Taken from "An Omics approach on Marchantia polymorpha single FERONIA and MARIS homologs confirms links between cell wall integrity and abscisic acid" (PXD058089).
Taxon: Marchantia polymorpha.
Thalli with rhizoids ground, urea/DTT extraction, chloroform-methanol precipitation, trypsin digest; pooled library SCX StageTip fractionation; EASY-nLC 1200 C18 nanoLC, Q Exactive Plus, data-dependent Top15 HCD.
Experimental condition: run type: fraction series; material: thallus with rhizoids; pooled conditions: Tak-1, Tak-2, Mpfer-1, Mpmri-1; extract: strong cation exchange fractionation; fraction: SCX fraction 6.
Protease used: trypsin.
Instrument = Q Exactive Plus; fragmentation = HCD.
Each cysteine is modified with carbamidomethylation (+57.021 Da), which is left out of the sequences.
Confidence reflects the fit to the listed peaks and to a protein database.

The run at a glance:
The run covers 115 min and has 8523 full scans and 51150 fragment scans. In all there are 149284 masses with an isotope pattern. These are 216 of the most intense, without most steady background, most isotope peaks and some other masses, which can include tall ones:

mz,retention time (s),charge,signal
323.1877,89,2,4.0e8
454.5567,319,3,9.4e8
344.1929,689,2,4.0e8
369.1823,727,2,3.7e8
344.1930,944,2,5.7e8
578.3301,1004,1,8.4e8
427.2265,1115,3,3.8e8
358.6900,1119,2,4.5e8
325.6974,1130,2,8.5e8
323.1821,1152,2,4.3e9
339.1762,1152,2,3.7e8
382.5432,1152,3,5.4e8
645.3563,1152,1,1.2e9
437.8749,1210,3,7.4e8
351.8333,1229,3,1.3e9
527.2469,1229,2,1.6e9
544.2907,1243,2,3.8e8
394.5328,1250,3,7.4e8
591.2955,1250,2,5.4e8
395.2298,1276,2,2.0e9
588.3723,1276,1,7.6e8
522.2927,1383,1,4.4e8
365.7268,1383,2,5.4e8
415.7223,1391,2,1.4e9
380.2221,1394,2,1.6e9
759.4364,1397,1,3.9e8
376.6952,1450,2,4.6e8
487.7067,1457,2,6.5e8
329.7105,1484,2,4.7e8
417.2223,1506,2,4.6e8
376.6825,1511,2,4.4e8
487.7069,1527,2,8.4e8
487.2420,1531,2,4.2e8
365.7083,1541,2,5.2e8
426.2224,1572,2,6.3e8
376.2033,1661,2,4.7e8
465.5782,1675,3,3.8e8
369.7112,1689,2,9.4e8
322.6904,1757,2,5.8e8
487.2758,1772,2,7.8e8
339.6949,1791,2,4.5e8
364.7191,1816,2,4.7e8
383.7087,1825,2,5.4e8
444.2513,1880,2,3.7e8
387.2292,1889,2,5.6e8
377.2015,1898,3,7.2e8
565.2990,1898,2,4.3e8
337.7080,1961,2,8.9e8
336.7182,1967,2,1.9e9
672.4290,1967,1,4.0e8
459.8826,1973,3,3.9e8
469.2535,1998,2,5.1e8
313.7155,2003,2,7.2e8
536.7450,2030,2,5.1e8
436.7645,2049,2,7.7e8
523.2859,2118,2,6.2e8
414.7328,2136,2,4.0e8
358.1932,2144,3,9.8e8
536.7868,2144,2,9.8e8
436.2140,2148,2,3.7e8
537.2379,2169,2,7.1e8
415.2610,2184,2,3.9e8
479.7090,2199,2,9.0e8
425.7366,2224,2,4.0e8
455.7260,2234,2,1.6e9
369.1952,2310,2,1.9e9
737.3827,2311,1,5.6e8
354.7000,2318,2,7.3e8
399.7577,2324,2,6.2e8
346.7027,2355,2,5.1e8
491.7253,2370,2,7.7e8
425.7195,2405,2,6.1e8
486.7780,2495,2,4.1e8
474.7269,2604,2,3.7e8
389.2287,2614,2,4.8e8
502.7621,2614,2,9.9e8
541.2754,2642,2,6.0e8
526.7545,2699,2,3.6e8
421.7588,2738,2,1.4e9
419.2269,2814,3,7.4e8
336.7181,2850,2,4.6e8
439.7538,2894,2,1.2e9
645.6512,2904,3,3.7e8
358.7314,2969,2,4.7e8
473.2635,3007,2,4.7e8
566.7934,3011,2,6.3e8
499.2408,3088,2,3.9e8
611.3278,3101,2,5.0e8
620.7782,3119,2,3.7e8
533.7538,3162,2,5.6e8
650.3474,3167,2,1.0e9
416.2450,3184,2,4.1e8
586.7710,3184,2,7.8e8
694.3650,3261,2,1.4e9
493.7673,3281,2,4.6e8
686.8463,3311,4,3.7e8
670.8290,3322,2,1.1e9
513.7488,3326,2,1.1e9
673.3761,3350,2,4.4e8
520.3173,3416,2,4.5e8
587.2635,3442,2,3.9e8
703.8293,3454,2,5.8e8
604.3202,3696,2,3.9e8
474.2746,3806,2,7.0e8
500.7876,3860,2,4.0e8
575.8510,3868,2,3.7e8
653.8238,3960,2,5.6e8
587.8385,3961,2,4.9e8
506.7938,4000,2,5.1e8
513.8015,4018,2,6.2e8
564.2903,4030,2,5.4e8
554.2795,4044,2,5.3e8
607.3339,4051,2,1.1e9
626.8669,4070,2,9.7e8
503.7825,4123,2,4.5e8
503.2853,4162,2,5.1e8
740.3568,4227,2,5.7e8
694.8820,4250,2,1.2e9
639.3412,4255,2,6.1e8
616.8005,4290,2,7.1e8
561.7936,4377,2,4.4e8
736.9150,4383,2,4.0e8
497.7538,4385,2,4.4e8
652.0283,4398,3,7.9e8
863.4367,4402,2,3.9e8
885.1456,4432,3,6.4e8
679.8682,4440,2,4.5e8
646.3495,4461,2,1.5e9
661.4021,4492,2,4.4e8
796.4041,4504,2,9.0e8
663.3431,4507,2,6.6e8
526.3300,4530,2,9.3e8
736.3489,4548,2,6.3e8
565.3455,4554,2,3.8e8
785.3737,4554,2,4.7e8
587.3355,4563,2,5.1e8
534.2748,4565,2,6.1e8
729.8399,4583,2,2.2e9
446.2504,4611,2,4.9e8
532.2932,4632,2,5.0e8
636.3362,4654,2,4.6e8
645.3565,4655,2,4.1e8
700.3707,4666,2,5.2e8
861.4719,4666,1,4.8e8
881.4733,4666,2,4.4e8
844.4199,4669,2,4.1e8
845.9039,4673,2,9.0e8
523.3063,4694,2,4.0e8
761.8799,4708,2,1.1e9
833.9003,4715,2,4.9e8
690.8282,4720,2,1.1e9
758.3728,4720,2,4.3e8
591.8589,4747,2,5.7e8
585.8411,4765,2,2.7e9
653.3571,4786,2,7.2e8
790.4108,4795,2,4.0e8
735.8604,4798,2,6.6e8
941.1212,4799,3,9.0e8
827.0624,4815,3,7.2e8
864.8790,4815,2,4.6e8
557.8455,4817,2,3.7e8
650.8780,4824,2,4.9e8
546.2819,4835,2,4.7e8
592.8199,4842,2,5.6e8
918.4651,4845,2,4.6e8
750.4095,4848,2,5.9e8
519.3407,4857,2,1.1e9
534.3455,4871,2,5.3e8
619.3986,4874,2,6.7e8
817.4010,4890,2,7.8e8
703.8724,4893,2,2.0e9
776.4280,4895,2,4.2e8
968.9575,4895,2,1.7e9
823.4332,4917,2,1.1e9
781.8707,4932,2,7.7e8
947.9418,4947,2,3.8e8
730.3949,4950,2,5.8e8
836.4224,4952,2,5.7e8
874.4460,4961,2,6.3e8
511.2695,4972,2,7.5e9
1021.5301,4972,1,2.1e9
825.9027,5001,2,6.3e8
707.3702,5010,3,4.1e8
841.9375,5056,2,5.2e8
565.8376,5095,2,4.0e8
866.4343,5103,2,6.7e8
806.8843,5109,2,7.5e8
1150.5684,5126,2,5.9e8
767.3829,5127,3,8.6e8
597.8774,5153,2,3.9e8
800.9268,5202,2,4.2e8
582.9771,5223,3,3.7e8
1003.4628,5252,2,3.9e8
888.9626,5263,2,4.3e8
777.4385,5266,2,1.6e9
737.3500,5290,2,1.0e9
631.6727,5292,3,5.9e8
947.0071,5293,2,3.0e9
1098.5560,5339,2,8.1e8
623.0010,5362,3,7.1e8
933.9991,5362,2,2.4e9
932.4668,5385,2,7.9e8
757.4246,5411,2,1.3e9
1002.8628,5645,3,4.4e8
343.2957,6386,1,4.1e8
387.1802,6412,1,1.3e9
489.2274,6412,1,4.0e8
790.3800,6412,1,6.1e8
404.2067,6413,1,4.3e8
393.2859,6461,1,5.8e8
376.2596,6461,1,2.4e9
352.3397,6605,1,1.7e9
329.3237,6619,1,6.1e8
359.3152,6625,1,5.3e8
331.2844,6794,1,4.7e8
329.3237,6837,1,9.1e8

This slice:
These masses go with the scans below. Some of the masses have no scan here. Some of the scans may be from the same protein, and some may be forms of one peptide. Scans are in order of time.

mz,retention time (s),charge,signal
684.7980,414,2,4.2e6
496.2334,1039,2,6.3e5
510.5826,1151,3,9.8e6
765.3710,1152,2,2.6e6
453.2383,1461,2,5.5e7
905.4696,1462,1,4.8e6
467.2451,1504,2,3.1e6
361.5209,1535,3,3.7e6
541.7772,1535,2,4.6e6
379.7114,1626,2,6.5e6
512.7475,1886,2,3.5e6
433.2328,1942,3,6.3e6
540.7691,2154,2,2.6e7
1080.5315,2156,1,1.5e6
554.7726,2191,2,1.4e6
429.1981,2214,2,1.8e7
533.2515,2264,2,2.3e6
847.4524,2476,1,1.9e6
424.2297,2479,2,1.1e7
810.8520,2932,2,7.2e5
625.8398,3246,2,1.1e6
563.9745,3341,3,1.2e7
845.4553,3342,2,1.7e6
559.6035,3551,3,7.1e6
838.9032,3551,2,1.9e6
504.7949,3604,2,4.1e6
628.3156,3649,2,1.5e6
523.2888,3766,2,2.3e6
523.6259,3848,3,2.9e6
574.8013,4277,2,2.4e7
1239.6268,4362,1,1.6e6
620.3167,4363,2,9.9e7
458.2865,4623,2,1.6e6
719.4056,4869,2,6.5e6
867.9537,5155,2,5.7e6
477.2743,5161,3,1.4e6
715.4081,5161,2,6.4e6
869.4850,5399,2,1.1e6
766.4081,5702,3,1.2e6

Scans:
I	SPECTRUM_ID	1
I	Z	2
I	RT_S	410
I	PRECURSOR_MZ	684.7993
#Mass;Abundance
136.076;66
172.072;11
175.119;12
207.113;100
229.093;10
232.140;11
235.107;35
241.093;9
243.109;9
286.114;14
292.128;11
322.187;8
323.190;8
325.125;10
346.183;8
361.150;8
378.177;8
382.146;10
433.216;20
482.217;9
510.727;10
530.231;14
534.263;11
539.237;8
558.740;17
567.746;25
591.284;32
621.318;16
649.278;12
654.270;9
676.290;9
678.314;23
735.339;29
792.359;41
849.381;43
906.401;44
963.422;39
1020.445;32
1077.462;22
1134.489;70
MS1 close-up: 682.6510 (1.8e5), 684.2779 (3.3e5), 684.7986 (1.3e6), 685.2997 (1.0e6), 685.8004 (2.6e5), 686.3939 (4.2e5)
Best candidate: AYGGGGGGGGSGTSNGR - 99%
From: RRM domain-containing protein (AXG93_291s1190, A0A176VFW3)
Peak identities:
| m/z | ion |
|---|---|
| 136.076 | Imm-Y |
| 172.072 | internal-NG |
| 175.119 | y(1) |
| 207.113 | a(2) |
| 229.093 | internal-GGGG |
| 232.140 | y(2) |
| 235.107 | b(2) |
| 292.128 | b(3) |
| 346.183 | y(3) |
| 433.216 | y(4) |
| 482.217 | y(12)^2+ |
| 510.727 | y(13)^2+ |
| 530.231 | y(14)-18^2+ |
| 534.263 | y(5) |
| 539.237 | y(14)^2+ |
| 558.740 | y(15)-18^2+ |
| 567.746 | y(15)^2+ |
| 591.284 | y(6) |
| 649.278 | y(16)^2+ |
| 676.290 | precursor-17^2+ |
| 678.314 | y(7) |
| 735.339 | y(8) |
| 792.359 | y(9) |
| 849.381 | y(10) |
| 906.401 | y(11) |
| 963.422 | y(12) |
| 1020.445 | y(13) |
| 1077.462 | y(14) |
| 1134.489 | y(15) |

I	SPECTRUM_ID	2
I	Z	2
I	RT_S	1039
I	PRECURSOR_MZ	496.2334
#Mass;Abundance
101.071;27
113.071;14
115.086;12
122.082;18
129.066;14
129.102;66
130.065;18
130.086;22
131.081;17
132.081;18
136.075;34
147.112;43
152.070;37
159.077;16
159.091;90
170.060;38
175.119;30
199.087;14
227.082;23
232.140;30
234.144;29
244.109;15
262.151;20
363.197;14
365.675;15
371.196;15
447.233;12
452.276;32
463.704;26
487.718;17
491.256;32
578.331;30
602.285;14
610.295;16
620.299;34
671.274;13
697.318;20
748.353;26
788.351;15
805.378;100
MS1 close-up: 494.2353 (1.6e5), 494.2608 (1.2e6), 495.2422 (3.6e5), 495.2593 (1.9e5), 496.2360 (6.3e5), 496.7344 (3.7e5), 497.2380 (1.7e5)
Best candidate: WGQEQTSR - 99%
From: Uncharacterized protein (AXG93_2675s1240, A0A176VP48)
Peak identities:
| m/z | ion |
|---|---|
| 101.071 | Imm-Q |
| 159.091 | Imm-W |
| 175.119 | y(1) |
| 244.109 | b(2) |
| 262.151 | y(2) |
| 363.197 | y(3) |
| 365.675 | y(6)-18^2+ |
| 487.718 | precursor-17^2+ |
| 491.256 | y(4) |
| 602.285 | y(5)-18 |
| 620.299 | y(5) |
| 748.353 | y(6) |
| 788.351 | y(7)-17 |
| 805.378 | y(7) |

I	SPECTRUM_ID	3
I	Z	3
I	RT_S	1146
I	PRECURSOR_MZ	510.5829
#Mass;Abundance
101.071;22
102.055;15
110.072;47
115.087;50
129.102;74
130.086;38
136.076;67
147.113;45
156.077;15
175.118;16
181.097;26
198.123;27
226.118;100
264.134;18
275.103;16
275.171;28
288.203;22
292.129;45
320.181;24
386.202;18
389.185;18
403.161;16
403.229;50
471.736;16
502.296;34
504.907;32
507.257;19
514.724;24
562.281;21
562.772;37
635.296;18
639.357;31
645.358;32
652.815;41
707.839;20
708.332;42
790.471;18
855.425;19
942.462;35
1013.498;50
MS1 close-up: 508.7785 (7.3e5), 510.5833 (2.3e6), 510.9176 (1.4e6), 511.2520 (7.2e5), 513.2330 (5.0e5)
Best candidate: PQYQASSEHVQGAK - 99%
From: Uncharacterized protein (AXG93_2675s1240, A0A176VP48)
Peak identities:
| m/z | ion |
|---|---|
| 101.071 | Imm-Q |
| 102.055 | Imm-E |
| 110.072 | Imm-H |
| 129.102 | y(1)-18 |
| 130.086 | y(1)-17 |
| 136.076 | Imm-Y |
| 147.113 | y(1) |
| 198.123 | a(2) |
| 226.118 | b(2) |
| 264.134 | internal-QY-28 |
| 275.171 | y(3) |
| 292.129 | internal-QY |
| 320.181 | y(6)^2+ |
| 386.202 | y(4)-17 |
| 389.185 | b(3) |
| 403.229 | y(4) |
| 471.736 | y(9)^2+ |
| 502.296 | y(5) |
| 504.907 | precursor-17^3+ |
| 507.257 | y(10)^2+ |
| 514.724 | b(9)^2+ |
| 562.281 | y(11)-18^2+ |
| 562.772 | y(11)-17^2+ |
| 639.357 | y(6) |
| 652.815 | y(12)^2+ |
| 707.839 | y(13)-18^2+ |
| 708.332 | y(13)-17^2+ |
| 855.425 | y(8) |
| 942.462 | y(9) |
| 1013.498 | y(10) |

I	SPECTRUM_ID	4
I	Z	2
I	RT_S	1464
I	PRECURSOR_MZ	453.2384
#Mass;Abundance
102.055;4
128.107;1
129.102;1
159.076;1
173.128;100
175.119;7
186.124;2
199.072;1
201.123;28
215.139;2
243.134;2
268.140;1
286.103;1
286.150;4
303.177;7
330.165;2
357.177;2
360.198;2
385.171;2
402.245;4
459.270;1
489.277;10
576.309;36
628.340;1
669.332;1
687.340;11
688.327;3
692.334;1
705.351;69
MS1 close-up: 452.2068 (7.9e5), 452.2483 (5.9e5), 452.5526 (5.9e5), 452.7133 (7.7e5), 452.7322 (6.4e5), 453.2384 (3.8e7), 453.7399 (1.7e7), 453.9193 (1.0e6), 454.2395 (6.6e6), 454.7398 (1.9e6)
Best candidate: SLESSVQR - 99%
From: Uncharacterized protein (AXG93_2675s1240, A0A176VP48)
Peak identities:
| m/z | ion |
|---|---|
| 102.055 | Imm-E |
| 173.128 | a(2) |
| 175.119 | y(1) |
| 201.123 | b(2) |
| 215.139 | internal-LE-28 |
| 243.134 | internal-LE |
| 286.150 | y(2)-17 |
| 303.177 | y(2) |
| 330.165 | b(3) |
| 402.245 | y(3) |
| 489.277 | y(4) |
| 576.309 | y(5) |
| 687.340 | y(6)-18 |
| 688.327 | y(6)-17 |
| 705.351 | y(6) |

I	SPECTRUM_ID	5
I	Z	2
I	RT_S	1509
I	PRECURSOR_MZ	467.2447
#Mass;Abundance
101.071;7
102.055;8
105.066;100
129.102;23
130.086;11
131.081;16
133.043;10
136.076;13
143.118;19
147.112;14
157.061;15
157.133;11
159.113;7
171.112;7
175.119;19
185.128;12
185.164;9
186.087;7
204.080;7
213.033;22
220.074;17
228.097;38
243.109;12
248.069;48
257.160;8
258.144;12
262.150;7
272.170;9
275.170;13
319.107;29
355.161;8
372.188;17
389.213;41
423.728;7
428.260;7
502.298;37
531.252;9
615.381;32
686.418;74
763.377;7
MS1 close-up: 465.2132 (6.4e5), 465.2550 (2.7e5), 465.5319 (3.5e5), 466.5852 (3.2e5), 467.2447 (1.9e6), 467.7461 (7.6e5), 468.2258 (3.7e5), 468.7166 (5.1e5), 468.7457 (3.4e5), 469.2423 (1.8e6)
Best candidate: SCALINQK - 99%
From: Large ribosomal subunit protein uL6 alpha-beta domain-containing protein (AXG93_1913s1940, A0A176WLA8)
Peak identities:
| m/z | ion |
|---|---|
| 101.071 | Imm-Q |
| 129.102 | y(1)-18 |
| 130.086 | y(1)-17 |
| 133.043 | Imm-C(cam) |
| 147.112 | y(1) |
| 157.133 | internal-AL-28 |
| 185.128 | internal-AL |
| 220.074 | a(2) |
| 243.109 | internal-NQ |
| 248.069 | b(2) |
| 257.160 | y(2)-18 |
| 258.144 | y(2)-17 |
| 275.170 | y(2) |
| 319.107 | b(3) |
| 372.188 | y(3)-17 |
| 389.213 | y(3) |
| 423.728 | y(7)^2+ |
| 502.298 | y(4) |
| 615.381 | y(5) |
| 686.418 | y(6) |

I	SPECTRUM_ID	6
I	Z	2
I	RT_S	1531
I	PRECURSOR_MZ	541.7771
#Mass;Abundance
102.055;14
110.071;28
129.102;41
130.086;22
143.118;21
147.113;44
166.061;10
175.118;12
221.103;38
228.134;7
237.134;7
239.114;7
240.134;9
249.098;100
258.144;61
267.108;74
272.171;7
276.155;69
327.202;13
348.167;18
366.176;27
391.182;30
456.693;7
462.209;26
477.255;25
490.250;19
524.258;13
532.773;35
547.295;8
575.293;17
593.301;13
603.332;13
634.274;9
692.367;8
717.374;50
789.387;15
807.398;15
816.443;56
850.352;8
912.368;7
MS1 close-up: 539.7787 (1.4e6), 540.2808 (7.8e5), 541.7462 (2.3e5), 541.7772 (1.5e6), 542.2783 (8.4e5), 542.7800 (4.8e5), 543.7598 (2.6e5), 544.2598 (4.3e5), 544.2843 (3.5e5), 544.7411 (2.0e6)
Best candidate: EHVNLVDEK - 99%
From: Uncharacterized protein (AXG93_3415s1180, A0A176WE90)
Peak identities:
| m/z | ion |
|---|---|
| 102.055 | a(1) |
| 110.071 | Imm-H |
| 129.102 | y(1)-18 |
| 130.086 | y(1)-17 |
| 147.113 | y(1) |
| 228.134 | internal-NL |
| 237.134 | internal-HV |
| 239.114 | a(2) |
| 249.098 | b(2)-18 |
| 258.144 | y(2)-18 |
| 267.108 | b(2) |
| 276.155 | y(2) |
| 327.202 | internal-VNL |
| 348.167 | b(3)-18 |
| 366.176 | b(3) |
| 391.182 | y(3) |
| 462.209 | b(4)-18 |
| 477.255 | y(8)^2+ |
| 490.250 | y(4) |
| 532.773 | precursor-18^2+ |
| 575.293 | b(5)-18 |
| 593.301 | b(5) |
| 603.332 | y(5) |
| 692.367 | b(6) |
| 717.374 | y(6) |
| 789.387 | b(7)-18 |
| 807.398 | b(7) |
| 816.443 | y(7) |

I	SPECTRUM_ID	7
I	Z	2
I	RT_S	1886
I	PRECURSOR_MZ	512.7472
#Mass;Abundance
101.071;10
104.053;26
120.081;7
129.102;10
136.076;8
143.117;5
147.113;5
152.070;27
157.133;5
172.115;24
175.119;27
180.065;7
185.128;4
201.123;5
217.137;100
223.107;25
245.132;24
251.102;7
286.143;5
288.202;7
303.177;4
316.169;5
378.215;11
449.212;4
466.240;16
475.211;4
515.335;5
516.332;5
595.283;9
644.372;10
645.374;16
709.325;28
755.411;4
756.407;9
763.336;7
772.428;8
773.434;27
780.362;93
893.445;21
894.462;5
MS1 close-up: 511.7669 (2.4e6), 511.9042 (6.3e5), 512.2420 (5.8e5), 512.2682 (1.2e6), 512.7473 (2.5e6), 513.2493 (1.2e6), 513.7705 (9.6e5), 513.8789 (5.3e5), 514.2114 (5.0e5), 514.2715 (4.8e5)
Best candidate: MLANEYQR - 99%
From: AAA+ ATPase domain-containing protein (Mp_5g22990, A0AAF6BLB7)
Peak identities:
| m/z | ion |
|---|---|
| 101.071 | Imm-Q |
| 104.053 | Imm-M |
| 136.076 | Imm-Y |
| 157.133 | internal-LA-28 |
| 175.119 | y(1) |
| 185.128 | internal-LA |
| 217.137 | a(2) |
| 245.132 | b(2) |
| 303.177 | y(2) |
| 316.169 | b(3) |
| 449.212 | y(3)-17 |
| 466.240 | y(3) |
| 595.283 | y(4) |
| 709.325 | y(5) |
| 763.336 | y(6)-17 |
| 780.362 | y(6) |
| 893.445 | y(7) |

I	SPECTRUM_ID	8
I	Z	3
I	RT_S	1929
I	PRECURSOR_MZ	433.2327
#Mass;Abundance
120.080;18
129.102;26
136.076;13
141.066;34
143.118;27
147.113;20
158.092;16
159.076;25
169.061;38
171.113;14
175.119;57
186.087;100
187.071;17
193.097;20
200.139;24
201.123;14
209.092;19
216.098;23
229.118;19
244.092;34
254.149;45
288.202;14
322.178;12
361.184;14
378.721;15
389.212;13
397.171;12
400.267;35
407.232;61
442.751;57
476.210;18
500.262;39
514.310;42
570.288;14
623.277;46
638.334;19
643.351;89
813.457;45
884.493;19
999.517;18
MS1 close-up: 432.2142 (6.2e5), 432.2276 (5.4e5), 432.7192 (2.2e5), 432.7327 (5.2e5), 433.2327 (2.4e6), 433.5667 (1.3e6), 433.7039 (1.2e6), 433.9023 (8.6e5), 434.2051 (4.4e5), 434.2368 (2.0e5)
Best candidate: ANIDAGIENPKR - 99%
From: Uncharacterized protein (AXG93_2675s1240, A0A176VP48)
Peak identities:
| m/z | ion |
|---|---|
| 143.118 | internal-GI-28 |
| 158.092 | a(2) |
| 159.076 | internal-DA-28 |
| 169.061 | b(2)-17 |
| 171.113 | internal-GI |
| 175.119 | y(1) |
| 186.087 | b(2) |
| 187.071 | internal-DA |
| 201.123 | internal-ID-28 |
| 216.098 | internal-EN-28 |
| 229.118 | internal-ID |
| 244.092 | internal-EN |
| 322.178 | y(5)^2+ |
| 378.721 | y(6)^2+ |
| 397.171 | b(4)-17 |
| 400.267 | y(3) |
| 407.232 | y(7)^2+ |
| 442.751 | y(8)^2+ |
| 500.262 | y(9)^2+ |
| 514.310 | y(4) |
| 643.351 | y(5) |
| 813.457 | y(7) |
| 884.493 | y(8) |
| 999.517 | y(9) |

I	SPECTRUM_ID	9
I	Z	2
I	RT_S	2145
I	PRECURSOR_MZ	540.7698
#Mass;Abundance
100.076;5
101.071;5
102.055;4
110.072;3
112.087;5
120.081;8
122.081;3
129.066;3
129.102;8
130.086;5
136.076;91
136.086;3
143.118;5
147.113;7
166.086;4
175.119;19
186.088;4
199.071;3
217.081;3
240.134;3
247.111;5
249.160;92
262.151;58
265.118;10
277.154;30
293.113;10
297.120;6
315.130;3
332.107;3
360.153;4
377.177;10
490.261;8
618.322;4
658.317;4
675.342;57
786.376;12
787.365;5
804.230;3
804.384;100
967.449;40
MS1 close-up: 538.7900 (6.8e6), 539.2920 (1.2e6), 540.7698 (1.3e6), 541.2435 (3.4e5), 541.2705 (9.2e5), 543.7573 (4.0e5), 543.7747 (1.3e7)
Best candidate: IYEGQLDSR - 99%
From: Uncharacterized protein (AXG93_3415s1180, A0A176WE90)
Peak identities:
| m/z | ion |
|---|---|
| 101.071 | Imm-Q |
| 102.055 | Imm-E |
| 112.087 | Imm-R-17 |
| 136.076 | Imm-Y |
| 175.119 | y(1) |
| 186.088 | internal-GQ |
| 249.160 | a(2) |
| 262.151 | y(2) |
| 265.118 | internal-YE-28 |
| 277.154 | b(2) |
| 293.113 | internal-YE |
| 297.120 | internal-EGQ-18 |
| 315.130 | internal-EGQ |
| 360.153 | y(3)-17 |
| 377.177 | y(3) |
| 490.261 | y(4) |
| 618.322 | y(5) |
| 658.317 | y(6)-17 |
| 675.342 | y(6) |
| 786.376 | y(7)-18 |
| 787.365 | y(7)-17 |
| 804.384 | y(7) |
| 967.449 | y(8) |

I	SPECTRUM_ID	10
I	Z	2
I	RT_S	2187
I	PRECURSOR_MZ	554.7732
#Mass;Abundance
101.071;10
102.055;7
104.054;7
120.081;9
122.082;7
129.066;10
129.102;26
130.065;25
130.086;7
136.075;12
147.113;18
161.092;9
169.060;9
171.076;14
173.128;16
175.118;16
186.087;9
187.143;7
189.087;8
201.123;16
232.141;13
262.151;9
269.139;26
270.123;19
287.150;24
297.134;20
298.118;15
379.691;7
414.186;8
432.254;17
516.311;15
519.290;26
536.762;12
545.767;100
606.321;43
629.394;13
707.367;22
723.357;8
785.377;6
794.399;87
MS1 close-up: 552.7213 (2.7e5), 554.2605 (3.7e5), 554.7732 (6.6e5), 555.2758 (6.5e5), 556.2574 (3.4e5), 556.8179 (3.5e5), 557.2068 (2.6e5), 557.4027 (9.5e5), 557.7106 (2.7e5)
Best candidate: QWSTSSGISR - 99%
From: Uncharacterized protein (AXG93_3415s1180, A0A176WE90)
Peak identities:
| m/z | ion |
|---|---|
| 101.071 | a(1) |
| 161.092 | internal-ST-28 |
| 171.076 | internal-ST-18 |
| 173.128 | internal-IS-28 |
| 175.118 | y(1) |
| 189.087 | internal-ST |
| 201.123 | internal-IS |
| 262.151 | y(2) |
| 287.150 | a(2) |
| 297.134 | b(2)-18 |
| 298.118 | b(2)-17 |
| 432.254 | y(4) |
| 519.290 | y(5) |
| 545.767 | precursor-18^2+ |
| 606.321 | y(6) |
| 707.367 | y(7) |
| 794.399 | y(8) |

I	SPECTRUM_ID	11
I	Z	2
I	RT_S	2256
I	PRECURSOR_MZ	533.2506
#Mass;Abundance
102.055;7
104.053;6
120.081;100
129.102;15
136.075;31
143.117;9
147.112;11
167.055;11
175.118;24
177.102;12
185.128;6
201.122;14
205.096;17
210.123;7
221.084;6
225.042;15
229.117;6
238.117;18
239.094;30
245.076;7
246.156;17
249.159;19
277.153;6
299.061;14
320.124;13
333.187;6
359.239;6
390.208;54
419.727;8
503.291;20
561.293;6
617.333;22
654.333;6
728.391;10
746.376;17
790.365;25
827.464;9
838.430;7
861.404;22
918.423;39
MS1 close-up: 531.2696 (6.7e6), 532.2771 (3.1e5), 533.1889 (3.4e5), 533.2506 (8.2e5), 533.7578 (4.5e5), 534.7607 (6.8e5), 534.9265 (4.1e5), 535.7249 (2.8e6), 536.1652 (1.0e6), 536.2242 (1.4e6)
Best candidate: FGDENLGSAR - 99%
From: Plant synaptotagmin (Mp_4g19570, A0AAF6BBM6)
Peak identities:
| m/z | ion |
|---|---|
| 102.055 | Imm-E |
| 120.081 | Imm-F |
| 175.118 | y(1) |
| 177.102 | a(2) |
| 205.096 | b(2) |
| 245.076 | internal-DE |
| 246.156 | y(2) |
| 320.124 | b(3) |
| 333.187 | y(3) |
| 390.208 | y(4) |
| 503.291 | y(5) |
| 617.333 | y(6) |
| 746.376 | y(7) |
| 861.404 | y(8) |
| 918.423 | y(9) |

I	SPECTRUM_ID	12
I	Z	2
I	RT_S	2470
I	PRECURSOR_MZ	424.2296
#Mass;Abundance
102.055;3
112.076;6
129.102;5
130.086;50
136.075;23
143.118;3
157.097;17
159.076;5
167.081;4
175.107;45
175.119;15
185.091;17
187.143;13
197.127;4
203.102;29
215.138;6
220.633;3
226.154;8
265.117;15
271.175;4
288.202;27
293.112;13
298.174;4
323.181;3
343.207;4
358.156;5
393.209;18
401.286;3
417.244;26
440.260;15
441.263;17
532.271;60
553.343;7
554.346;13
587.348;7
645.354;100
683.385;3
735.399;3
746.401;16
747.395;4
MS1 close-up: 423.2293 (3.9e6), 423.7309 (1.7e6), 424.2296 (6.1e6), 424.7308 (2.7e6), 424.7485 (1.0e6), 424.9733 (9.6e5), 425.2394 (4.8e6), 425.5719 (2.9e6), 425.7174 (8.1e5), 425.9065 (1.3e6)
Best candidate: TTLDELR - 99%
From: Uncharacterized protein (AXG93_3415s1180, A0A176WE90)
Peak identities:
| m/z | ion |
|---|---|
| 102.055 | Imm-E |
| 175.107 | a(2) |
| 175.119 | y(1) |
| 185.091 | b(2)-18 |
| 187.143 | internal-TL-28 |
| 197.127 | internal-TL-18 |
| 203.102 | b(2) |
| 215.138 | internal-TL |
| 271.175 | y(2)-17 |
| 288.202 | y(2) |
| 298.174 | b(3)-18 |
| 323.181 | y(5)^2+ |
| 417.244 | y(3) |
| 532.271 | y(4) |
| 645.354 | y(5) |
| 746.401 | y(6) |

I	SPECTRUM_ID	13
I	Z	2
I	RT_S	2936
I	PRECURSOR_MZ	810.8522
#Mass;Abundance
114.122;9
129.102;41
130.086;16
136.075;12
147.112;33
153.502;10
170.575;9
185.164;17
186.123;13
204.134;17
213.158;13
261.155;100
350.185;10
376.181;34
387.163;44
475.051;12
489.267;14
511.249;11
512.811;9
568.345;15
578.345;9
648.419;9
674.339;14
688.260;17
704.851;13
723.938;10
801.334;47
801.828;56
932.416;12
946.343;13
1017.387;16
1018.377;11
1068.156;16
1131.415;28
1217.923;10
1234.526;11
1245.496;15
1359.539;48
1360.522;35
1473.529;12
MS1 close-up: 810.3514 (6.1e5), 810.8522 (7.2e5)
Best candidate: RDDWDEEANLDGGK isolated at M+1 - 99%
From: AAA+ ATPase domain-containing protein (Mp_5g22990, A0AAF6BLB7)
Peak identities:
| m/z | ion |
|---|---|
| 129.102 | y(1)-18 |
| 130.086 | y(1)-17 |
| 147.112 | y(1) |
| 186.123 | y(2)-18 |
| 204.134 | y(2) |
| 261.155 | y(3) |
| 376.181 | y(4) |
| 387.163 | b(3) |
| 489.267 | y(5) |
| 674.339 | y(7) |
| 688.260 | b(5) |
| 801.334 | precursor-18^2+ |
| 801.828 | precursor-17^2+ |
| 932.416 | y(9) |
| 946.343 | b(7) |
| 1017.387 | b(8) |
| 1131.415 | b(9) |
| 1359.539 | b(11) |

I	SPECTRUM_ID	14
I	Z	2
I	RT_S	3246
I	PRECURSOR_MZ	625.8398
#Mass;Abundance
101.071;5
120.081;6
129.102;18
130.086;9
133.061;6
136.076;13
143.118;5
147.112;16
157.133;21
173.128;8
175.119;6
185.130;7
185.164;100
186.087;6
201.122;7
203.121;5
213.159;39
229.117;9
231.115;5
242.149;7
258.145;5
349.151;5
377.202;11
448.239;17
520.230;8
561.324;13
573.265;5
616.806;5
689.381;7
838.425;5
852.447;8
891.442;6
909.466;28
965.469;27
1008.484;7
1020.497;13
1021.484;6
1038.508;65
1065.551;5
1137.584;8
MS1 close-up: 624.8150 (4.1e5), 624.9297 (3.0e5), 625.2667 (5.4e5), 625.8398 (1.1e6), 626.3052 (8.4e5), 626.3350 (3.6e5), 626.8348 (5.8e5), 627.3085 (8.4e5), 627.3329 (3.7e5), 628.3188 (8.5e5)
Best candidate: LVEGYQLATEK - 90%
From: AAA+ ATPase domain-containing protein (Mp_5g22990, A0AAF6BLB7)
Peak identities:
| m/z | ion |
|---|---|
| 101.071 | Imm-Q |
| 129.102 | y(1)-18 |
| 130.086 | y(1)-17 |
| 136.076 | Imm-Y |
| 147.112 | y(1) |
| 157.133 | internal-LA-28 |
| 185.130 | internal-LA |
| 185.164 | a(2) |
| 201.122 | internal-VE-28 |
| 213.159 | b(2) |
| 229.117 | internal-VE |
| 242.149 | internal-QL |
| 258.145 | y(2)-18 |
| 349.151 | internal-GYQ |
| 377.202 | y(3) |
| 448.239 | y(4) |
| 561.324 | y(5) |
| 689.381 | y(6) |
| 852.447 | y(7) |
| 909.466 | y(8) |
| 1020.497 | y(9)-18 |
| 1021.484 | y(9)-17 |
| 1038.508 | y(9) |
| 1137.584 | y(10) |

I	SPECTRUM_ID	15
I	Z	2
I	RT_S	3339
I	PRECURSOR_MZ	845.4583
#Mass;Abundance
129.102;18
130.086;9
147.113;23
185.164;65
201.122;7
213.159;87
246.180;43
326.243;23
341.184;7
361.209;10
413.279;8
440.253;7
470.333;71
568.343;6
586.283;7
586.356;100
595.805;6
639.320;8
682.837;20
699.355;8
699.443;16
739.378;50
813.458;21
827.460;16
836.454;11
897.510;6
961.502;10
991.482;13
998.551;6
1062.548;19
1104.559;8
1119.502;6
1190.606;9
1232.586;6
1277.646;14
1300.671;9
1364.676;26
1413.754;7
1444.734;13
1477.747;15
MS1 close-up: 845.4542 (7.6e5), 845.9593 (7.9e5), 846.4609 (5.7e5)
Best candidate: VILSSQTM[Oxidation]DIPKDVK - 99%
From: Large ribosomal subunit protein uL6 alpha-beta domain-containing protein (AXG93_1913s1940, A0A176WLA8)
Peak identities:
| m/z | ion |
|---|---|
| 129.102 | y(1)-18 |
| 130.086 | y(1)-17 |
| 147.113 | y(1) |
| 185.164 | a(2) |
| 201.122 | internal-LS |
| 213.159 | b(2) |
| 246.180 | y(2) |
| 326.243 | b(3) |
| 341.184 | internal-PKD |
| 361.209 | y(3) |
| 413.279 | b(4) |
| 440.253 | internal-PKDV |
| 568.343 | y(5)-18 |
| 586.356 | y(5) |
| 595.805 | y(10)^2+ |
| 639.320 | y(11)^2+ |
| 682.837 | y(12)^2+ |
| 699.443 | y(6) |
| 739.378 | y(13)^2+ |
| 813.458 | precursor-64^2+ |
| 836.454 | precursor-18^2+ |
| 961.502 | y(8) |
| 991.482 | b(9) |
| 998.551 | y(9)-64 |
| 1062.548 | y(9) |
| 1104.559 | b(10) |
| 1190.606 | y(10) |
| 1277.646 | y(11) |
| 1300.671 | y(12)-64 |
| 1364.676 | y(12) |
| 1413.754 | y(13)-64 |
| 1444.734 | b(13) |
| 1477.747 | y(13) |

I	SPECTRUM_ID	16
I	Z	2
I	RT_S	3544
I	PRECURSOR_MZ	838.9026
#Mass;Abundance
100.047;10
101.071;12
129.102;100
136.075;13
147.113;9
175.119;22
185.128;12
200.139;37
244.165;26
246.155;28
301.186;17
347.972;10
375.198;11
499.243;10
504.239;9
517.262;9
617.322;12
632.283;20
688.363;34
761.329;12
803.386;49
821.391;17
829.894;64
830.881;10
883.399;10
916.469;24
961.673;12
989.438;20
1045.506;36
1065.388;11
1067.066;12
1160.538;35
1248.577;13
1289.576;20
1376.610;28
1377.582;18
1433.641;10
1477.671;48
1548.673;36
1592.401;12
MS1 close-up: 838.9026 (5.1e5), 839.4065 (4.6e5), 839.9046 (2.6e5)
Best candidate: KATSEDEIDALEEAR - 99%
From: AAA+ ATPase domain-containing protein (Mp_5g22990, A0AAF6BLB7)
Peak identities:
| m/z | ion |
|---|---|
| 175.119 | y(1) |
| 185.128 | internal-AL |
| 200.139 | b(2) |
| 246.155 | y(2) |
| 301.186 | b(3) |
| 375.198 | y(3) |
| 499.243 | b(5)-18 |
| 504.239 | y(4) |
| 517.262 | b(5) |
| 617.322 | y(5) |
| 632.283 | b(6) |
| 688.363 | y(6) |
| 761.329 | b(7) |
| 803.386 | y(7) |
| 829.894 | precursor-18^2+ |
| 916.469 | y(8) |
| 989.438 | b(9) |
| 1045.506 | y(9) |
| 1160.538 | y(10) |
| 1289.576 | y(11) |
| 1376.610 | y(12) |
| 1477.671 | y(13) |

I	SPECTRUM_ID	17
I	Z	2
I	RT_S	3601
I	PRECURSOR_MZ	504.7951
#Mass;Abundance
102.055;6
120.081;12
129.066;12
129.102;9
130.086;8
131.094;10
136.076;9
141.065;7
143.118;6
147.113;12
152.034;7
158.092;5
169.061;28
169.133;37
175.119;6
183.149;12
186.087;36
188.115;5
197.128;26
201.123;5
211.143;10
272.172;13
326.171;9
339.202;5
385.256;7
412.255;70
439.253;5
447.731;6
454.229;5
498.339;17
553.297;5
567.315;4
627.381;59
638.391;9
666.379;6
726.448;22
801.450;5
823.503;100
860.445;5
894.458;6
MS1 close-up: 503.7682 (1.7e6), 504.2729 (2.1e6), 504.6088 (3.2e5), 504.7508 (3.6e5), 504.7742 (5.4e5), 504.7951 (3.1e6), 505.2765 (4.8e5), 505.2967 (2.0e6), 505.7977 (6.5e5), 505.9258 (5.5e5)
Best candidate: GQPVELLPR - 99%
From: AAA+ ATPase domain-containing protein (Mp_5g22990, A0AAF6BLB7)
Peak identities:
| m/z | ion |
|---|---|
| 102.055 | Imm-E |
| 158.092 | a(2) |
| 169.061 | b(2)-17 |
| 169.133 | internal-PV-28 |
| 175.119 | y(1) |
| 183.149 | internal-LP-28 |
| 186.087 | b(2) |
| 197.128 | internal-PV |
| 211.143 | internal-LP |
| 272.172 | y(2) |
| 326.171 | internal-PVE |
| 385.256 | y(3) |
| 412.255 | y(7)^2+ |
| 439.253 | internal-PVEL |
| 454.229 | internal-QPVE |
| 498.339 | y(4) |
| 627.381 | y(5) |
| 726.448 | y(6) |
| 823.503 | y(7) |

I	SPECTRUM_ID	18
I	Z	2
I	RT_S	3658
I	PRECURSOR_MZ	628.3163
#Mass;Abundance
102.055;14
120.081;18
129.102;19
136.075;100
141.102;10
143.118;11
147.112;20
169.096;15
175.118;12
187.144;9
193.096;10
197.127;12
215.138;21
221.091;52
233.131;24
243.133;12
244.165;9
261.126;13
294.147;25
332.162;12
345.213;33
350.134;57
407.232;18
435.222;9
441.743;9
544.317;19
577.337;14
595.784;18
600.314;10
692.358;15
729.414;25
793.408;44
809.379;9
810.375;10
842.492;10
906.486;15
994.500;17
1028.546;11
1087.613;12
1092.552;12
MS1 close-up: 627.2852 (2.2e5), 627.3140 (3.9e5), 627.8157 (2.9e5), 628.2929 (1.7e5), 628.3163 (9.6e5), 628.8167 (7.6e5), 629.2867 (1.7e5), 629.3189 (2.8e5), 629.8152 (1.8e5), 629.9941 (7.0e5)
Best candidate: YGEITDAVIM[Oxidation]K - 99%
From: RRM domain-containing protein (AXG93_291s1190, A0A176VFW3)
Peak identities:
| m/z | ion |
|---|---|
| 102.055 | Imm-E |
| 129.102 | y(1)-18 |
| 136.075 | Imm-Y |
| 147.112 | y(1) |
| 187.144 | internal-IT-28 |
| 193.096 | a(2) |
| 197.127 | internal-IT-18 |
| 215.138 | internal-IT |
| 221.091 | b(2) |
| 233.131 | internal-IM[Oxidation]-28 |
| 243.133 | internal-EI |
| 261.126 | internal-IM[Oxidation] |
| 294.147 | y(2) |
| 350.134 | b(3) |
| 407.232 | y(3) |
| 577.337 | y(5) |
| 692.358 | y(6) |
| 729.414 | y(7)-64 |
| 793.408 | y(7) |
| 842.492 | y(8)-64 |
| 906.486 | y(8) |
| 1092.552 | y(10) |

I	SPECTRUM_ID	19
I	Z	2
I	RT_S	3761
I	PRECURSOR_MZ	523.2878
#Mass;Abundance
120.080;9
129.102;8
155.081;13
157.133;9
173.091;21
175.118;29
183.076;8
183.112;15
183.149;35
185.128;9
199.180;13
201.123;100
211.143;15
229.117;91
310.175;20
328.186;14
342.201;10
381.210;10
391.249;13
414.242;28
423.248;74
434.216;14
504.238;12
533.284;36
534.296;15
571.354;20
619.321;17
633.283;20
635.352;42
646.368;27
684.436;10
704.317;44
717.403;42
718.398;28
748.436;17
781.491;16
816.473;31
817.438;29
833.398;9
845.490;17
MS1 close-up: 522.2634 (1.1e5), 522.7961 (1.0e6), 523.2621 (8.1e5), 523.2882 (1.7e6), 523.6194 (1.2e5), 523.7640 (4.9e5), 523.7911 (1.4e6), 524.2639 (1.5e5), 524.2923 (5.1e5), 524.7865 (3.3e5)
Best candidate: VEVVMIEAR - 75%; or EAPLTM[Oxidation]LVR - 15%
From: Plant synaptotagmin (Mp_4g19570, A0AAF6BBM6), if the peptide is right
Peak identities for the leading candidate:
| m/z | ion |
|---|---|
| 175.118 | y(1) |
| 201.123 | a(2) |
| 229.117 | b(2) |
| 310.175 | b(3)-18 |
| 328.186 | b(3) |
| 619.321 | y(5) |
Probable second peptide in the scan: EVVAIVMQR, 2+, precursor 522.80. Ions: y(3) 434.216, y(4) 533.284, y(5) 646.368, y(6) 717.403, y(7) 816.473

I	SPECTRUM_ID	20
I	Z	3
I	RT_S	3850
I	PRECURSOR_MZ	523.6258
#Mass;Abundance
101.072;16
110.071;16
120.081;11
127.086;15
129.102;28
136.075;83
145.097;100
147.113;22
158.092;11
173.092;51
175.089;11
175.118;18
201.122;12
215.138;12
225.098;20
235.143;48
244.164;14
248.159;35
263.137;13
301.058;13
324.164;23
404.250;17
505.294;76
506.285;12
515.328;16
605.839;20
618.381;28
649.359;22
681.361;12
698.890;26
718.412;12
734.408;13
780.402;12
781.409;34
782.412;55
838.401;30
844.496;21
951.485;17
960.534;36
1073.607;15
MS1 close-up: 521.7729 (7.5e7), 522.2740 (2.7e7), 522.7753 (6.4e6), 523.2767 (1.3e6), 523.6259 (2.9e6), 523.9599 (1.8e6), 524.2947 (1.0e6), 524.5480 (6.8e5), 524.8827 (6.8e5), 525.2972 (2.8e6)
Best candidate: TAVSHIN[Deamidated]NLITGVTK - 50%; or TAVSHINN[Deamidated]LITGVTK - 45%
From: Large ribosomal subunit protein uL6 alpha-beta domain-containing protein (AXG93_1913s1940, A0A176WLA8)
Peak identities for the leading candidate:
| m/z | ion |
|---|---|
| 110.071 | Imm-H |
| 129.102 | y(1)-18 |
| 145.097 | a(2) |
| 147.113 | y(1) |
| 173.092 | b(2) |
| 201.122 | internal-VT |
| 215.138 | internal-IT |
| 225.098 | internal-SH |
| 244.164 | a(3) |
| 248.159 | y(2) |
| 324.164 | internal-VSH |
| 404.250 | y(4) |
| 505.294 | y(5) |
| 605.839 | y(11)^2+ |
| 618.381 | y(6) |
| 649.359 | y(12)^2+ |
| 698.890 | y(13)^2+ |
| 734.408 | y(14)^2+ |
| 838.401 | b(8) |
| 951.485 | b(9) |
| 960.534 | y(9) |
| 1073.607 | y(10) |

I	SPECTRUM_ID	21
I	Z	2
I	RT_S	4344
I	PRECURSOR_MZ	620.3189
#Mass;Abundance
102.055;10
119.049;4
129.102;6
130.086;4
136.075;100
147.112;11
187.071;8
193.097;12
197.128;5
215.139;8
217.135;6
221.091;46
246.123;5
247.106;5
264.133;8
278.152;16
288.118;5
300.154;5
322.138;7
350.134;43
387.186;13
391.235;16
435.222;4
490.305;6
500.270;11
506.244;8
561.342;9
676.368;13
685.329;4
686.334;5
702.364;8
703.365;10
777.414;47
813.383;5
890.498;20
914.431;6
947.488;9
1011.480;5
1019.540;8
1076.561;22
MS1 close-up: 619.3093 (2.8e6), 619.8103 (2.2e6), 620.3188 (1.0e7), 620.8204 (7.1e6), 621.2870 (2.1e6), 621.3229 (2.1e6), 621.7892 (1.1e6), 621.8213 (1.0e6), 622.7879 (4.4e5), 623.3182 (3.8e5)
Relative to scan 18, the neutral mass is about 15.99 Da lighter. Shared peaks include that scan's b(2), b(3) and y(1). Moved by the same mass: scan 18's y(2) to 278.152, y(3) to 391.235, y(5) to 561.342, y(6) to 676.368, y(7) to 777.414.
Best candidate: YGEITDAVIMK - 99%
From: RRM domain-containing protein (AXG93_291s1190, A0A176VFW3)
Peak identities:
| m/z | ion |
|---|---|
| 102.055 | Imm-E |
| 129.102 | y(1)-18 |
| 130.086 | y(1)-17 |
| 136.075 | Imm-Y |
| 147.112 | y(1) |
| 187.071 | internal-GE |
| 193.097 | a(2) |
| 197.128 | internal-IT-18 |
| 215.139 | internal-IT |
| 221.091 | b(2) |
| 278.152 | y(2) |
| 288.118 | internal-TDA |
| 300.154 | internal-GEI |
| 322.138 | a(3) |
| 350.134 | b(3) |
| 387.186 | internal-TDAV |
| 391.235 | y(3) |
| 490.305 | y(4) |
| 561.342 | y(5) |
| 676.368 | y(6) |
| 777.414 | y(7) |
| 890.498 | y(8) |
| 1019.540 | y(9) |
| 1076.561 | y(10) |

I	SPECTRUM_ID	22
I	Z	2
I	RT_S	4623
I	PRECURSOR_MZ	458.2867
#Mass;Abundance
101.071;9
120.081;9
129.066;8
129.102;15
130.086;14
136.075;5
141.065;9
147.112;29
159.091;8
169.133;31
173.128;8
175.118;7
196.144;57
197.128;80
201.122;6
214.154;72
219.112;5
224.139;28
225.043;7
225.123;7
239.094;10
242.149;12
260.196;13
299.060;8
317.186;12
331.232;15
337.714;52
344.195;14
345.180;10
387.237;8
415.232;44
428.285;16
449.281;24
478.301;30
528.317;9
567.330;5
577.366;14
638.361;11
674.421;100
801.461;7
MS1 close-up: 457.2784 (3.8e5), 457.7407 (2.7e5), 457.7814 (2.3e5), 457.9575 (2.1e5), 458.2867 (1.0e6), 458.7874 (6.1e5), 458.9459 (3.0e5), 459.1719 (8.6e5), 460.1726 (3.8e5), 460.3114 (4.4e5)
Best candidate: QLPVFAIK - 99%
From: AAA+ ATPase domain-containing protein (Mp_5g22990, A0AAF6BLB7)
Peak identities:
| m/z | ion |
|---|---|
| 101.071 | a(1) |
| 120.081 | Imm-F |
| 129.102 | y(1)-18 |
| 130.086 | y(1)-17 |
| 147.112 | y(1) |
| 169.133 | internal-PV-28 |
| 197.128 | internal-PV |
| 214.154 | a(2) |
| 219.112 | internal-FA |
| 224.139 | b(2)-18 |
| 225.123 | b(2)-17 |
| 242.149 | b(2) |
| 260.196 | y(2) |
| 331.232 | y(3) |
| 337.714 | y(6)^2+ |
| 344.195 | internal-PVF |
| 415.232 | internal-PVFA |
| 449.281 | precursor-18^2+ |
| 478.301 | y(4) |
| 528.317 | internal-PVFAI |
| 567.330 | b(5)-18 |
| 577.366 | y(5) |
| 638.361 | b(6)-18 |
| 674.421 | y(6) |

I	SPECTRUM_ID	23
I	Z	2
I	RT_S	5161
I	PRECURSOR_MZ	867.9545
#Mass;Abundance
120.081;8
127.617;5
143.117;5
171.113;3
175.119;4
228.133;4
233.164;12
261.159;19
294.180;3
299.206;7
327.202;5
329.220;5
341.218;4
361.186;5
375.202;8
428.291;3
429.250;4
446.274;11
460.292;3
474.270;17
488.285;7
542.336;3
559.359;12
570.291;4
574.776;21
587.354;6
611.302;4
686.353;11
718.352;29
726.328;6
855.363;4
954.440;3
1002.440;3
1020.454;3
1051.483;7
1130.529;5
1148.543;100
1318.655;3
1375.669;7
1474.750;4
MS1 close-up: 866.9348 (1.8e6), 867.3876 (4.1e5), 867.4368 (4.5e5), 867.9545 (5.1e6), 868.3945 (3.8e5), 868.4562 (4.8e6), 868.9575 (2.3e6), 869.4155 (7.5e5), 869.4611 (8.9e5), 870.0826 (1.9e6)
Best candidate: IFVGGIPPSITDDEFK - 99%
From: RRM domain-containing protein (AXG93_291s1190, A0A176VFW3)
Peak identities:
| m/z | ion |
|---|---|
| 120.081 | Imm-F |
| 143.117 | internal-GI-28 |
| 171.113 | internal-GI |
| 228.133 | internal-GGI |
| 233.164 | a(2) |
| 261.159 | b(2) |
| 294.180 | y(2) |
| 327.202 | internal-VGGI |
| 361.186 | internal-FVGG |
| 446.274 | a(5) |
| 474.270 | b(5) |
| 559.359 | a(6) |
| 574.776 | y(10)^2+ |
| 587.354 | b(6) |
| 611.302 | internal-PPSITD |
| 954.440 | y(8) |
| 1051.483 | y(9) |
| 1130.529 | y(10)-18 |
| 1148.543 | y(10) |
| 1318.655 | y(12) |
| 1375.669 | y(13) |
| 1474.750 | y(14) |

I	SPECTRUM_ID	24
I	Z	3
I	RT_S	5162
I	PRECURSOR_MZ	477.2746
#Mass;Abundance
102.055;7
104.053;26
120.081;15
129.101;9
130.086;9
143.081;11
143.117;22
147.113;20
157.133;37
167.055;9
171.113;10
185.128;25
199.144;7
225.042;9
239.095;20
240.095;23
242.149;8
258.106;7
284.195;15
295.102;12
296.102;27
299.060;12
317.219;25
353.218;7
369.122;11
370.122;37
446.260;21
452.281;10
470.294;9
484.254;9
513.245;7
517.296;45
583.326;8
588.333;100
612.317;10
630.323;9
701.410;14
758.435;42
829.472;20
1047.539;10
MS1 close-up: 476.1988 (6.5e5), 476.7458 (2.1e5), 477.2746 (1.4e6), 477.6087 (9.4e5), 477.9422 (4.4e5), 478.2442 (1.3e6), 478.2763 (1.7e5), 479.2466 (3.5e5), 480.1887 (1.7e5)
Best candidate: LAVVSMAGLAAEGLK - 99%
From: Uncharacterized protein (AXG93_3415s1180, A0A176WE90)
Peak identities:
| m/z | ion |
|---|---|
| 102.055 | Imm-E |
| 104.053 | Imm-M |
| 129.101 | y(1)-18 |
| 130.086 | y(1)-17 |
| 143.081 | internal-AA |
| 143.117 | internal-AV-28 |
| 147.113 | y(1) |
| 157.133 | a(2) |
| 171.113 | internal-AV |
| 185.128 | b(2) |
| 199.144 | internal-VV |
| 240.095 | internal-AEG-18 |
| 242.149 | internal-AGL |
| 258.106 | internal-AEG |
| 284.195 | b(3) |
| 317.219 | y(3) |
| 446.260 | y(4) |
| 452.281 | b(5)-18 |
| 470.294 | b(5) |
| 517.296 | y(5) |
| 583.326 | b(6)-18 |
| 588.333 | y(6) |
| 701.410 | y(7) |
| 758.435 | y(8) |
| 829.472 | y(9) |
| 1047.539 | y(11) |

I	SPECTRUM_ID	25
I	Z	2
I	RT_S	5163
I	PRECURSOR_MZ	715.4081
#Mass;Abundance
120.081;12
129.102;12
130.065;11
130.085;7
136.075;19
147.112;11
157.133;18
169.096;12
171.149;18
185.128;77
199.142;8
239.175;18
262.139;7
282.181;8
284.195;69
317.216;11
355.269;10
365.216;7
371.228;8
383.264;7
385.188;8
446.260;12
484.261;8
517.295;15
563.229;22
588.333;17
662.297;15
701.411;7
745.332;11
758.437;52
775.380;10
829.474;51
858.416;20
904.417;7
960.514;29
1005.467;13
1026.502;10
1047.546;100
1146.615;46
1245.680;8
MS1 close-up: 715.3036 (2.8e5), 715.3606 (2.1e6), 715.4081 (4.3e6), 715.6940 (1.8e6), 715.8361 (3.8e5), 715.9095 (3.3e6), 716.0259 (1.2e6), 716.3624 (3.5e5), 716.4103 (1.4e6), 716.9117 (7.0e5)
The same neutral mass as scan 24, at another charge and at about the same time. The peaks in common include that scan's y(3), y(4), y(5), y(6), y(7), y(8), y(9) and y(11).
Best candidate: LAVVSMAGLAAEGLK - 99%
From: Uncharacterized protein (AXG93_3415s1180, A0A176WE90)
Peak identities:
| m/z | ion |
|---|---|
| 129.102 | y(1)-18 |
| 130.085 | y(1)-17 |
| 147.112 | y(1) |
| 157.133 | a(2) |
| 171.149 | internal-VV-28 |
| 185.128 | b(2) |
| 199.142 | internal-VV |
| 284.195 | b(3) |
| 317.216 | y(3) |
| 355.269 | a(4) |
| 383.264 | b(4) |
| 446.260 | y(4) |
| 517.295 | y(5) |
| 588.333 | y(6) |
| 701.411 | y(7) |
| 758.437 | y(8) |
| 829.474 | y(9) |
| 960.514 | y(10) |
| 1047.546 | y(11) |
| 1146.615 | y(12) |
| 1245.680 | y(13) |
Probable second peptide in the scan: SKLDDDAIPALTEIVGDEDK, 3+, precursor 715.36. Ions: y(2) 262.139, y(5) 563.229, y(6) 662.297, b(7) 745.332, y(7) 775.380, b(8) 858.416, y(8) 904.417, y(9) 1005.467, b(10) 1026.502

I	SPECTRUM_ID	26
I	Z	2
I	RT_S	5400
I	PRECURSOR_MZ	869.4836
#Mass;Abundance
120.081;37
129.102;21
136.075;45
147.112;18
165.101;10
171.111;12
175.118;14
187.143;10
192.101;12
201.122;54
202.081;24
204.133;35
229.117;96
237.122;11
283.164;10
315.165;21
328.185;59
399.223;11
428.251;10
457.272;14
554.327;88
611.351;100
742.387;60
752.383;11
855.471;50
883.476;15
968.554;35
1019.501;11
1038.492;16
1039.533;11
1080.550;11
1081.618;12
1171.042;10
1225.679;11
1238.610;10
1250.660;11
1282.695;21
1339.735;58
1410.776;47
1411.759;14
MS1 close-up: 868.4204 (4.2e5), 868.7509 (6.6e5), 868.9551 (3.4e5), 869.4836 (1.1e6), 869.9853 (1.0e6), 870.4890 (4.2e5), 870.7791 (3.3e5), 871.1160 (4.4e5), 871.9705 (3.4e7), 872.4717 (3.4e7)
Best candidate: DLVAGGGSLLLMGPPGVGK - 99%
From: AAA+ ATPase domain-containing protein (Mp_5g22990, A0AAF6BLB7)
Peak identities:
| m/z | ion |
|---|---|
| 129.102 | y(1)-18 |
| 147.112 | y(1) |
| 171.111 | internal-VA |
| 201.122 | a(2) |
| 202.081 | internal-GGS |
| 204.133 | y(2) |
| 229.117 | b(2) |
| 315.165 | internal-GGSL |
| 328.185 | b(3) |
| 399.223 | b(4) |
| 457.272 | y(5) |
| 554.327 | y(6) |
| 611.351 | y(7) |
| 742.387 | y(8) |
| 752.383 | b(9)-18 |
| 855.471 | y(9) |
| 883.476 | b(10) |
| 968.554 | y(10) |
| 1339.735 | y(15) |
| 1410.776 | y(16) |

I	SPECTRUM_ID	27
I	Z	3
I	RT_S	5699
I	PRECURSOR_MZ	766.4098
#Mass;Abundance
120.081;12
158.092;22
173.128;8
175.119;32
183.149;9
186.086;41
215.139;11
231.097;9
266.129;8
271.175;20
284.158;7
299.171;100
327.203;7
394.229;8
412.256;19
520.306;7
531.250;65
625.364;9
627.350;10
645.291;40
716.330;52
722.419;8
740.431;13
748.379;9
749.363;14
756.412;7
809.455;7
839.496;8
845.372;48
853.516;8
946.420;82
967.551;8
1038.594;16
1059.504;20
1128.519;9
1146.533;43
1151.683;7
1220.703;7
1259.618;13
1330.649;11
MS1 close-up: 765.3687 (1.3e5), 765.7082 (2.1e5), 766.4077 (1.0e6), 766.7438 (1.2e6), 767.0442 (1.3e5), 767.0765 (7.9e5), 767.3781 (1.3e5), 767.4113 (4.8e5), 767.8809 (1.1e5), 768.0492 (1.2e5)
Best candidate: NALLGGVLTGAALSLTEANPGSDR - 99%
From: Uncharacterized protein (AXG93_2675s1240, A0A176VP48)
Peak identities:
| m/z | ion |
|---|---|
| 158.092 | a(2) |
| 175.119 | y(1) |
| 186.086 | b(2) |
| 215.139 | internal-LT |
| 231.097 | internal-TE |
| 266.129 | y(5)^2+ |
| 271.175 | a(3) |
| 299.171 | b(3) |
| 327.203 | internal-LGGV |
| 412.256 | b(4) |
| 531.250 | y(5) |
| 625.364 | b(7) |
| 645.291 | y(6) |
| 716.330 | y(7) |
| 839.496 | b(9) |
| 845.372 | y(8) |
| 946.420 | y(9) |
| 967.551 | b(11) |
| 1038.594 | b(12) |
| 1059.504 | y(10) |
| 1128.519 | y(11)-18 |
| 1146.533 | y(11) |
| 1151.683 | b(13) |
| 1220.703 | b(14)-18 |
| 1259.618 | y(12) |
| 1330.649 | y(13) |

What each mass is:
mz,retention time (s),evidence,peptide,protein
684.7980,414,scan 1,AYGGGGGGGGSGTSNGR,RRM domain-containing protein (A0A176VFW3)
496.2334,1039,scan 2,WGQEQTSR,Uncharacterized protein (A0A176VP48)
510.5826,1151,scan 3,PQYQASSEHVQGAK,Uncharacterized protein (A0A176VP48)
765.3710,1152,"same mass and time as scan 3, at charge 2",PQYQASSEHVQGAK,Uncharacterized protein (A0A176VP48)
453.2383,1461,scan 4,SLESSVQR,Uncharacterized protein (A0A176VP48)
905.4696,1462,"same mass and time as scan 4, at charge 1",SLESSVQR,Uncharacterized protein (A0A176VP48)
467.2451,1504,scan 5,SCALINQK,Large ribosomal subunit protein uL6 alpha-beta domain-containing protein (A0A176WLA8)
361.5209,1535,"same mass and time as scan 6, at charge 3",EHVNLVDEK,Uncharacterized protein (A0A176WE90)
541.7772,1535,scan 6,EHVNLVDEK,Uncharacterized protein (A0A176WE90)
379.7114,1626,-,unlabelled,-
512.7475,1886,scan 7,MLANEYQR,AAA+ ATPase domain-containing protein (A0AAF6BLB7)
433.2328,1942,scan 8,ANIDAGIENPKR,Uncharacterized protein (A0A176VP48)
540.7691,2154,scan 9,IYEGQLDSR,Uncharacterized protein (A0A176WE90)
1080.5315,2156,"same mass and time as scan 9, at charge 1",IYEGQLDSR,Uncharacterized protein (A0A176WE90)
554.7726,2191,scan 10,QWSTSSGISR,Uncharacterized protein (A0A176WE90)
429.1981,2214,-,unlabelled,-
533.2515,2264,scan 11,FGDENLGSAR,Plant synaptotagmin (A0AAF6BBM6)
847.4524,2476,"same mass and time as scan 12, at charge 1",TTLDELR,Uncharacterized protein (A0A176WE90)
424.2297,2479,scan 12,TTLDELR,Uncharacterized protein (A0A176WE90)
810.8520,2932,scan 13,RDDWDEEANLDGGK isolated at M+1,AAA+ ATPase domain-containing protein (A0AAF6BLB7)
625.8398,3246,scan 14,LVEGYQLATEK,AAA+ ATPase domain-containing protein (A0AAF6BLB7)
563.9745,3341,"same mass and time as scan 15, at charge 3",VILSSQTM[Oxidation]DIPKDVK,Large ribosomal subunit protein uL6 alpha-beta domain-containing protein (A0A176WLA8)
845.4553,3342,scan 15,VILSSQTM[Oxidation]DIPKDVK,Large ribosomal subunit protein uL6 alpha-beta domain-containing protein (A0A176WLA8)
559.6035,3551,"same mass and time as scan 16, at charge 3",KATSEDEIDALEEAR,AAA+ ATPase domain-containing protein (A0AAF6BLB7)
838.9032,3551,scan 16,KATSEDEIDALEEAR,AAA+ ATPase domain-containing protein (A0AAF6BLB7)
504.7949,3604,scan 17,GQPVELLPR,AAA+ ATPase domain-containing protein (A0AAF6BLB7)
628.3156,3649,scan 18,YGEITDAVIM[Oxidation]K,RRM domain-containing protein (A0A176VFW3)
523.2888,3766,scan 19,VEVVMIEAR (uncertain),"Plant synaptotagmin (A0AAF6BBM6), if the peptide is right"
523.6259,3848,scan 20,TAVSHIN[Deamidated]NLITGVTK (site uncertain),Large ribosomal subunit protein uL6 alpha-beta domain-containing protein (A0A176WLA8)
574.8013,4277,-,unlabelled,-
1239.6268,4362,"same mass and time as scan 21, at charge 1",YGEITDAVIMK,RRM domain-containing protein (A0A176VFW3)
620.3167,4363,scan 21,YGEITDAVIMK,RRM domain-containing protein (A0A176VFW3)
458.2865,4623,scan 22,QLPVFAIK,AAA+ ATPase domain-containing protein (A0AAF6BLB7)
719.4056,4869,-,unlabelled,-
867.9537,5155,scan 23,IFVGGIPPSITDDEFK,RRM domain-containing protein (A0A176VFW3)
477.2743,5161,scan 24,LAVVSMAGLAAEGLK,Uncharacterized protein (A0A176WE90)
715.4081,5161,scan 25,LAVVSMAGLAAEGLK,Uncharacterized protein (A0A176WE90)
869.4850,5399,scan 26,DLVAGGGSLLLMGPPGVGK,AAA+ ATPase domain-containing protein (A0AAF6BLB7)
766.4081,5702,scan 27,NALLGGVLTGAALSLTEANPGSDR,Uncharacterized protein (A0A176VP48)

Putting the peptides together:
- Scans 1, 18, 21 and 23: 3 peptides of RRM domain-containing protein (AXG93_291s1190, A0A176VFW3). These scans cover residues 114-124, 182-197 and 421-437 of its 444 residues.
- Scans 2, 3, 4, 8 and 27: 5 peptides of Uncharacterized protein (AXG93_2675s1240, A0A176VP48). These scans cover residues 120-133, 164-171, 174-185, 232-239 and 272-295 of its 317 residues.
- Scans 5, 15 and 20: 3 peptides of Large ribosomal subunit protein uL6 alpha-beta domain-containing protein (AXG93_1913s1940, A0A176WLA8). These scans cover residues 3-17, 73-87 and 158-165 of its 192 residues.
- Scans 6, 9, 10, 12, 24 and 25: 5 peptides of Uncharacterized protein (AXG93_3415s1180, A0A176WE90). These scans cover residues 86-92, 99-108, 232-240, 245-253 and 258-272 of its 347 residues.
- Scans 7, 13, 14, 16, 17, 22 and 26: 7 peptides of AAA+ ATPase domain-containing protein (Mp_5g22990, A0AAF6BLB7). These scans cover residues 262-280, 290-297, 587-594, 643-657, 668-676, 687-697 and 723-736 of its 746 residues.